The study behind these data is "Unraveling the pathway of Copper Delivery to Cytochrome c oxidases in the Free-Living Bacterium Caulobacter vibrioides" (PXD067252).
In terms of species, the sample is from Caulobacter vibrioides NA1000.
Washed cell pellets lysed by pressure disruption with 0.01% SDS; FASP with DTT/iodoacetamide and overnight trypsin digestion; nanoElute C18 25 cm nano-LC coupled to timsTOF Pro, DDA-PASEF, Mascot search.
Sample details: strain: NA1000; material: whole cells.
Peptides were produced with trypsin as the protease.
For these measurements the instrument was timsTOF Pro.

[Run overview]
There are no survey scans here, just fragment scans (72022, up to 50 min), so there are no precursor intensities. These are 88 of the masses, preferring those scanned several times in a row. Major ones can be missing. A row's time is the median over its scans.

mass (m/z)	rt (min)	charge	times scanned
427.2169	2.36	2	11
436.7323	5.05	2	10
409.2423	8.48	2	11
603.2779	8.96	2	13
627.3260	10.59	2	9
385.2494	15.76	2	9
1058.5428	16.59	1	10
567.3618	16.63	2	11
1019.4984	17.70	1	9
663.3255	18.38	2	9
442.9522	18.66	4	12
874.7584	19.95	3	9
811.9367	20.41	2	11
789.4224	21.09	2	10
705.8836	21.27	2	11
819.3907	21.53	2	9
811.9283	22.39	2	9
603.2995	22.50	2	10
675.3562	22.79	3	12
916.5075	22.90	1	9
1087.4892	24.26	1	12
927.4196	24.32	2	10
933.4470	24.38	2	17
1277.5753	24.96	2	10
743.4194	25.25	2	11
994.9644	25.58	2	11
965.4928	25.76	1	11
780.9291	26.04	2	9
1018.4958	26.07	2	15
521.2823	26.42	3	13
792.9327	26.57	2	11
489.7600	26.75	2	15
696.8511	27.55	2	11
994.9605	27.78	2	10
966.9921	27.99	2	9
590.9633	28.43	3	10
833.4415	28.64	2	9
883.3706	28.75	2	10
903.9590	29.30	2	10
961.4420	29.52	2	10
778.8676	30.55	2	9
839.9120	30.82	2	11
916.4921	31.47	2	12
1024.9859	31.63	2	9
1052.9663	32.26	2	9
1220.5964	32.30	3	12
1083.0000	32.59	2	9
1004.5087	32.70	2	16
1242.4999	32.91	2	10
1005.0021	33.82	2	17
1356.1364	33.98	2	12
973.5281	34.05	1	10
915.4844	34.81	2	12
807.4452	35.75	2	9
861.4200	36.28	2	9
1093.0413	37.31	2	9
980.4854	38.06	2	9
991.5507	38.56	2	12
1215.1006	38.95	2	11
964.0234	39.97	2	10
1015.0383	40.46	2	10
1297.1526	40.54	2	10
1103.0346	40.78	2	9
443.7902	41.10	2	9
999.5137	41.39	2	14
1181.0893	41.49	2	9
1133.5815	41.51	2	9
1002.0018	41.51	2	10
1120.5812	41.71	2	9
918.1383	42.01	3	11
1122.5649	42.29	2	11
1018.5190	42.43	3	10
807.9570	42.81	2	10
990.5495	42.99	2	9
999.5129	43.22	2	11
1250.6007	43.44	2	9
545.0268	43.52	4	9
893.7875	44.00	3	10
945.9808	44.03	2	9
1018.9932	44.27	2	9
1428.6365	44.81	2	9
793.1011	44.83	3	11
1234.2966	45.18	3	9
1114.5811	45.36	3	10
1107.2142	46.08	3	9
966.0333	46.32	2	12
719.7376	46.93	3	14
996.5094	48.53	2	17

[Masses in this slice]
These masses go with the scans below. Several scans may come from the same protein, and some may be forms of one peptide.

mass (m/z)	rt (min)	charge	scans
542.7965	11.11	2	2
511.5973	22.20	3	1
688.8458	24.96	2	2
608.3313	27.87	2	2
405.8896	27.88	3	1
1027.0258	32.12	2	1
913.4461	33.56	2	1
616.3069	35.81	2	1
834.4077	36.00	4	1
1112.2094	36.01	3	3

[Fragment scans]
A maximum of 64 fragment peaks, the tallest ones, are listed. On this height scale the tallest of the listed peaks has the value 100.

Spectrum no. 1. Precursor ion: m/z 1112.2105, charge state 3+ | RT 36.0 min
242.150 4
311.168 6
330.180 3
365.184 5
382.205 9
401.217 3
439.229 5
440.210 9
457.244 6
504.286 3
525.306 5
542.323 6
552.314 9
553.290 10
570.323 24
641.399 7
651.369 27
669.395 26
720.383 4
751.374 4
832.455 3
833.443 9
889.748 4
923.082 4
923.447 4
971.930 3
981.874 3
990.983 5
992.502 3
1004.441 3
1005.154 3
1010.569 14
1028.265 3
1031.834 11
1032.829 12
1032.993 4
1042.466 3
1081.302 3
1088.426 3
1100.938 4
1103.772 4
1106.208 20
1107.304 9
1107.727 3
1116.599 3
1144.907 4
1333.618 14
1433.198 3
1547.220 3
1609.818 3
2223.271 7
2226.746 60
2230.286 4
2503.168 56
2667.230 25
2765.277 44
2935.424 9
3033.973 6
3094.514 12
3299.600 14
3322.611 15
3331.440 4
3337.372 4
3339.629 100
Putative IDs:
  QLSAGIVYPNGYQSHAFTETC[Carbamidomethyl]PGHSTLLTGK | 90%
Fragment ions: 242.15 (b2), 311.17 (b3-18), 382.21 (b4-18), 439.23 (b5-18), 440.21 (b5-17), 457.24 (b5), 552.31 (b6-18), 553.29 (b6-17), 570.32 (b6), 641.40 (a7), 669.40 (b7), 751.37 (y14(2+)), 832.46 (b8), 1010.57 (y10), 1031.83 (y29(3+)), 1106.21 (p-18(3+)), 1333.62 (y24(2+)), 1547.22 (y29(2+)), 2503.17 (y23), 2765.28 (y25), 2935.42 (y27)

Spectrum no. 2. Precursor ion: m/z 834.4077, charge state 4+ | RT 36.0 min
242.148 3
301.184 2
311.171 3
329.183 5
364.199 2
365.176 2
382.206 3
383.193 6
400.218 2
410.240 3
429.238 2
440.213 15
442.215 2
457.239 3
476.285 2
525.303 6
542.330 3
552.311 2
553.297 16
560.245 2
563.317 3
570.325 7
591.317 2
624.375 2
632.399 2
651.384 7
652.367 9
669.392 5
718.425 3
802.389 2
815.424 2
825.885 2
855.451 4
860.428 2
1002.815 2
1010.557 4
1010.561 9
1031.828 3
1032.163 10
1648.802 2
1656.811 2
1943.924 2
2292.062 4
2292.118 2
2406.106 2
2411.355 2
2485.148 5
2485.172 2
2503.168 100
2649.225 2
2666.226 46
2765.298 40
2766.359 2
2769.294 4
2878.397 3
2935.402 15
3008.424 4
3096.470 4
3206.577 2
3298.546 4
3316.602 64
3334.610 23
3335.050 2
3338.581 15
Same neutral mass as scan 1, at another charge and at about the same time. Recurring here: that scan's b5, b6, b7, y10, y23, y25, y27 and y29(3+).
Putative IDs:
  QLSAGIVYPNGYQSHAFTETC[Carbamidomethyl]PGHSTLLTGK | 99%
Fragment ions: 242.15 (b2), 301.18 (a3), 311.17 (b3-18), 329.18 (b3), 382.21 (b4-18), 383.19 (b4-17), 400.22 (b4), 440.21 (b5-17), 457.24 (b5), 542.33 (a6), 552.31 (b6-18), 553.30 (b6-17), 560.25 (int. PNGYQ), 570.33 (b6), 632.40 (y6), 651.38 (b7-18), 652.37 (b7-17), 669.39 (b7), 802.39 (y30(4+)), 815.42 (b8-17), 860.43 (y16(2+)), 1002.82 (y28(3+)), 1010.56 (y10), 1031.83 (y29(3+)), 1648.80 (y15), 1943.92 (y18), 2292.06 (y21), 2406.11 (y22), 2485.15 (y23-18), 2503.17 (y23), 2649.23 (y24-17), 2666.23 (y24), 2765.30 (y25), 2878.40 (y26), 2935.40 (y27), 3206.58 (y30), 3334.61 (p)

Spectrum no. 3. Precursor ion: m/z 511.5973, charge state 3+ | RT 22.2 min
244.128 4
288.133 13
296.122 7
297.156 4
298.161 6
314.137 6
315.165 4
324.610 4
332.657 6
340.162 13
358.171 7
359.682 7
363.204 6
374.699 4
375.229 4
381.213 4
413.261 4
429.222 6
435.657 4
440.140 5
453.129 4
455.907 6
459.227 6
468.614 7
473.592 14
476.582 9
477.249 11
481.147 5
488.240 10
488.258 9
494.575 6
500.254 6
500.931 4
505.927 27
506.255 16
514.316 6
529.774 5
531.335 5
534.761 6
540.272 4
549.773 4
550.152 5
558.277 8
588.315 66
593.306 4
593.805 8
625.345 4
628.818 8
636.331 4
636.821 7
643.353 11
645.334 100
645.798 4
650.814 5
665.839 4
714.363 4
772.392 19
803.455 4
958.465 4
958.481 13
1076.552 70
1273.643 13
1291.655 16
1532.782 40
Putative IDs:
  DKNVTWEETVRR | 90%
Fragment ions: 244.13 (b2), 288.13 (int. TW), 297.16 (int. NVT-18), 315.17 (int. NVT), 340.16 (b3-18), 358.17 (b3), 413.26 (y3-17), 488.26 (y7(2+)), 505.93 (p-17(3+)), 514.32 (y4-17), 529.77 (y8-18(2+)), 531.34 (y4), 540.27 (b5-18), 588.32 (y9(2+)), 636.33 (y10-18(2+)), 636.82 (y10-17(2+)), 643.35 (y5-17), 645.33 (y10(2+)), 772.39 (y6-17), 958.48 (y7-17), 1076.55 (y8), 1532.78 (p)

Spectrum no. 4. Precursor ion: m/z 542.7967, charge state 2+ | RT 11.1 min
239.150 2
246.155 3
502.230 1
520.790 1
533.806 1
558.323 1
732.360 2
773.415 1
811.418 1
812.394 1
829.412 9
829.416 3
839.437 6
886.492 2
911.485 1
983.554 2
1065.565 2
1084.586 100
Putative IDs:
  VRPGQTAEAR | 90%
Fragment ions: 239.15 (b2-17), 246.16 (y2), 732.36 (y7), 811.42 (y8-18), 812.39 (y8-17), 829.42 (y8), 839.44 (b8), 1084.59 (p)

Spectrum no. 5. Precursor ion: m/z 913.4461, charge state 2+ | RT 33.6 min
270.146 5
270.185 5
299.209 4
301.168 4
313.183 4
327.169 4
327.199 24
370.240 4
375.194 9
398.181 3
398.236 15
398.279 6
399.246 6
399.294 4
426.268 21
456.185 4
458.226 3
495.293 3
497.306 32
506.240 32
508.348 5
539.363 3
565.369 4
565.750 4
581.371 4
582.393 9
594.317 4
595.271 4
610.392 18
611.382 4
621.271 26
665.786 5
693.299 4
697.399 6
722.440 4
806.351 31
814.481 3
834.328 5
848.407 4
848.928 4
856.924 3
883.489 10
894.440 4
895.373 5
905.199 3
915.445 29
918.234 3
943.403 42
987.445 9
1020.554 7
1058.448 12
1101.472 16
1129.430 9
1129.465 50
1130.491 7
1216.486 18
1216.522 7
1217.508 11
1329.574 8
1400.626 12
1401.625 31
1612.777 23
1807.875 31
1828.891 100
Putative IDs:
  GGVLVALSADHGGADMAER | 99%
Fragment ions: 299.21 (a4), 327.20 (b4), 375.19 (y3), 398.28 (a5), 426.27 (b5), 497.31 (b6), 506.24 (y4), 582.39 (a7), 594.32 (b14-18(2+)), 610.39 (b7), 621.27 (y5), 806.35 (y8), 883.49 (b10), 943.40 (y9), 1020.55 (b11), 1058.45 (y10), 1129.47 (y11), 1216.49 (y12), 1329.57 (y13), 1400.63 (y14), 1612.78 (y16)

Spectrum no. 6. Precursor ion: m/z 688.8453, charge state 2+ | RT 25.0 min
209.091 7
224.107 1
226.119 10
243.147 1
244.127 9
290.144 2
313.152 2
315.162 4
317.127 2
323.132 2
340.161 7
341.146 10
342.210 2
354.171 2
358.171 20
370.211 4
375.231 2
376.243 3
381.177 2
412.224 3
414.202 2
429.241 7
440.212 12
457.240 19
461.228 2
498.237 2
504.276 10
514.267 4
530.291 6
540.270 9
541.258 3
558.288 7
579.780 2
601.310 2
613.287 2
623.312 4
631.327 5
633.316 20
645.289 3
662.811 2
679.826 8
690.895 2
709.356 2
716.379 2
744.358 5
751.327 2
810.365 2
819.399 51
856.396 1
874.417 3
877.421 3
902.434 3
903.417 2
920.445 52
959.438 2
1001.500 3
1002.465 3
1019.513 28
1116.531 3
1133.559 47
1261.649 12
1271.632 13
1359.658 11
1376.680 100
Relative to scan 3, the neutral mass is about 156.09 Da lighter. Recurring here: scan 3's b2 and b3. Moved by the same mass: that scan's y4 to 375.23 (y3 here), y8 to 920.45 (y7 here).
Putative IDs:
  DKNVTWEETVR | 99%
Fragment ions: 226.12 (b2-18), 244.13 (b2), 340.16 (b3-18), 341.15 (b3-17), 342.21 (int. KNV), 358.17 (b3), 375.23 (y3), 429.24 (a4), 440.21 (b4-17), 457.24 (b4), 504.28 (y4), 530.29 (a5), 540.27 (b5-18), 541.26 (b5-17), 558.29 (b5), 631.33 (y10(2+)), 633.32 (y5), 744.36 (b6), 819.40 (y6), 902.43 (y7-18), 903.42 (y7-17), 920.45 (y7), 1001.50 (y8-18), 1019.51 (y8), 1116.53 (y9-17), 1133.56 (y9), 1261.65 (y10), 1376.68 (p)

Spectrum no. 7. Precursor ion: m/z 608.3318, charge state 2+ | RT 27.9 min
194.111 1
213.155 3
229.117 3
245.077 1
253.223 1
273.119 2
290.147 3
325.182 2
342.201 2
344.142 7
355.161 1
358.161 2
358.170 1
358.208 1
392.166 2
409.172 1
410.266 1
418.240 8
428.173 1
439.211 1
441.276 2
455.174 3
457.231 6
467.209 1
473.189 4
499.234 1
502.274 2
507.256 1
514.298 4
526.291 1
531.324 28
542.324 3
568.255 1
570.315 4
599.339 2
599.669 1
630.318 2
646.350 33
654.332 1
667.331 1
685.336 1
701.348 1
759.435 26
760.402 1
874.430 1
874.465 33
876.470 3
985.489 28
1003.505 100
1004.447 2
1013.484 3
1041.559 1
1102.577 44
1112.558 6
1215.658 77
Putative IDs:
  LVEDLDLKDR | 99%
Fragment ions: 229.12 (int. VE), 245.08 (int. ED), 273.12 (y2-17), 290.15 (y2), 342.20 (b3), 344.14 (int. VED), 358.16 (int. EDL), 418.24 (y3), 439.21 (b4-18), 457.23 (b4), 473.19 (int. EDLD), 514.30 (y4-17), 531.32 (y4), 570.32 (b5), 599.34 (p-18(2+)), 646.35 (y5), 667.33 (b6-18), 685.34 (b6), 759.44 (y6), 874.47 (y7), 985.49 (y8-18), 1003.51 (y8), 1041.56 (b9), 1102.58 (y9), 1215.66 (p)

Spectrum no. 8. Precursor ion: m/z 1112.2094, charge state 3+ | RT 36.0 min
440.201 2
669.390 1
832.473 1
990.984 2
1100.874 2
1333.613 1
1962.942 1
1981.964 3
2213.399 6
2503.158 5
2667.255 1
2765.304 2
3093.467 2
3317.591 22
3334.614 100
Same precursor as scan 1 and at about the same time. Shared peaks include scan 1's b7, y23, y24(2+) and y25.
Putative IDs:
  QLSAGIVYPNGYQSHAFTETC[Carbamidomethyl]PGHSTLLTGK | 60%
Fragment ions: 669.39 (b7), 1333.61 (y24(2+)), 2503.16 (y23), 2765.30 (y25), 3093.47 (y29), 3334.61 (p)

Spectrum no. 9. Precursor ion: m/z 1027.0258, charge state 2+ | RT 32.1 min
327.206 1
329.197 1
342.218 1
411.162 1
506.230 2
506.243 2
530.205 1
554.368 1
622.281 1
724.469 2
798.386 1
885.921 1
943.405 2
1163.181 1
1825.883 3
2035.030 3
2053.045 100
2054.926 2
Compared with scan 5, this peptide measures about 227.16 Da heavier. Shared peaks include that scan's y4 and y9. Moved by the same mass: that scan's b4 to 554.37 (b6 here), b6 to 724.47 (b8 here).
Putative IDs:
  VKGGVLVALSADHGGADMAER | 90%
Fragment ions: 342.22 (b4), 506.24 (y4), 554.37 (b6), 724.47 (b8), 798.39 (y16-17(2+)), 943.41 (y9), 1825.88 (y19), 2053.05 (p)

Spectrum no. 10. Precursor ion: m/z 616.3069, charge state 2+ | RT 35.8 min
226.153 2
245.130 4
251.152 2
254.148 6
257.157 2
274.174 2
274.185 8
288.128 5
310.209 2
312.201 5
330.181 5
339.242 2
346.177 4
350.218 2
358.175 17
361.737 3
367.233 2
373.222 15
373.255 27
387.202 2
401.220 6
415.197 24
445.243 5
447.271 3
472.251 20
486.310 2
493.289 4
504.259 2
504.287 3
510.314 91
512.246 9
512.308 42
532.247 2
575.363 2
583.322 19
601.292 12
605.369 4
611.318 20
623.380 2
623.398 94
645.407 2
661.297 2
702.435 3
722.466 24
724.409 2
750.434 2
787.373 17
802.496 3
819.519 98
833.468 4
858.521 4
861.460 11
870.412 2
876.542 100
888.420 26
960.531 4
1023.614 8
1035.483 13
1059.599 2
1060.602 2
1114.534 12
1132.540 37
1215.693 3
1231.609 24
Putative IDs:
  VPFTWEPAER | 99%
Fragment ions: 358.18 (y3-17), 445.24 (b4), 472.25 (y4), 601.29 (y5), 787.37 (y6), 870.41 (y7-18), 888.42 (y7), 1035.48 (y8), 1114.53 (y9-18), 1132.54 (y9), 1231.61 (p)

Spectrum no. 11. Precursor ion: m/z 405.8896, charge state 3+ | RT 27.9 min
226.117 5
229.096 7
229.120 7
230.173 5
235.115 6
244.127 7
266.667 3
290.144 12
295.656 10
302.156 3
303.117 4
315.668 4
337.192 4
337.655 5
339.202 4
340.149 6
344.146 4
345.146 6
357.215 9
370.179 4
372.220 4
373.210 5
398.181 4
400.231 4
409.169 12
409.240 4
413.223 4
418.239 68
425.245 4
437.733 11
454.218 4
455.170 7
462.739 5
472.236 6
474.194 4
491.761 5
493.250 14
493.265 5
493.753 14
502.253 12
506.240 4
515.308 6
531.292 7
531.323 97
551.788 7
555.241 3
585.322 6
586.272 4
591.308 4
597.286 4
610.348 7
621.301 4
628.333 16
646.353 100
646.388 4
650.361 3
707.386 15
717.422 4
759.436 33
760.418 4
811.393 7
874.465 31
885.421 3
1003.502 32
The same neutral mass as scan 7, in a different charge state and at about the same time. The peaks in common include that scan's y2, y3, y4, y5, y6, y7 and y8.
Putative IDs:
  LVEDLDLKDR | 99%
Fragment ions: 229.12 (int. VE), 244.13 (int. KD), 290.14 (y2), 344.15 (int. VED), 357.22 (int. DLK), 400.23 (y3-18), 418.24 (y3), 437.73 (y7(2+)), 472.24 (int. DLKD), 493.25 (y8-18(2+)), 493.75 (y8-18(2+) iso1), 502.25 (y8(2+)), 531.32 (y4), 551.79 (y9(2+)), 628.33 (y5-18), 646.35 (y5), 759.44 (y6), 874.47 (y7), 1003.50 (y8)

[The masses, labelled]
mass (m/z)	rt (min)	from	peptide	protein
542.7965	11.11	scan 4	VRPGQTAEAR	Alkaline phosphatase (A0A0H3CCE1)
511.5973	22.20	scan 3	DKNVTWEETVRR	Glycosyltransferase (A0A0H3C6E6)
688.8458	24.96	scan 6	DKNVTWEETVR	Glycosyltransferase (A0A0H3C6E6)
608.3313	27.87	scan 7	LVEDLDLKDR	Glycosyltransferase (A0A0H3C6E6)
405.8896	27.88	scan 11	LVEDLDLKDR	Glycosyltransferase (A0A0H3C6E6)
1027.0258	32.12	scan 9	VKGGVLVALSADHGGADMAER	Alkaline phosphatase (A0A0H3CCE1)
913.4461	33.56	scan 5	GGVLVALSADHGGADMAER	Alkaline phosphatase (A0A0H3CCE1)
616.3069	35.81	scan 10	VPFTWEPAER	Glycosyltransferase (A0A0H3C6E6)
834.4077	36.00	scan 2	QLSAGIVYPNGYQSHAFTETC[Carbamidomethyl]PGHSTLLTGK	Alkaline phosphatase (A0A0H3CCE1)
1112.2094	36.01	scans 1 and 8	QLSAGIVYPNGYQSHAFTETC[Carbamidomethyl]PGHSTLLTGK	Alkaline phosphatase (A0A0H3CCE1)

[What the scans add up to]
- Scans 1, 2, 4, 5 and 9: 4 peptides of Alkaline phosphatase (CCNA_02545, A0A0H3CCE1). These scans cover residues 52-82, 179-188 and 336-356 of its 557 residues. Scan 8 may belong here too.
- Scans 3, 6, 7, 10 and 11: 4 peptides of Glycosyltransferase (CCNA_01066, A0A0H3C6E6). These scans cover residues 41-50, 220-229 and 331-342 of its 345 residues.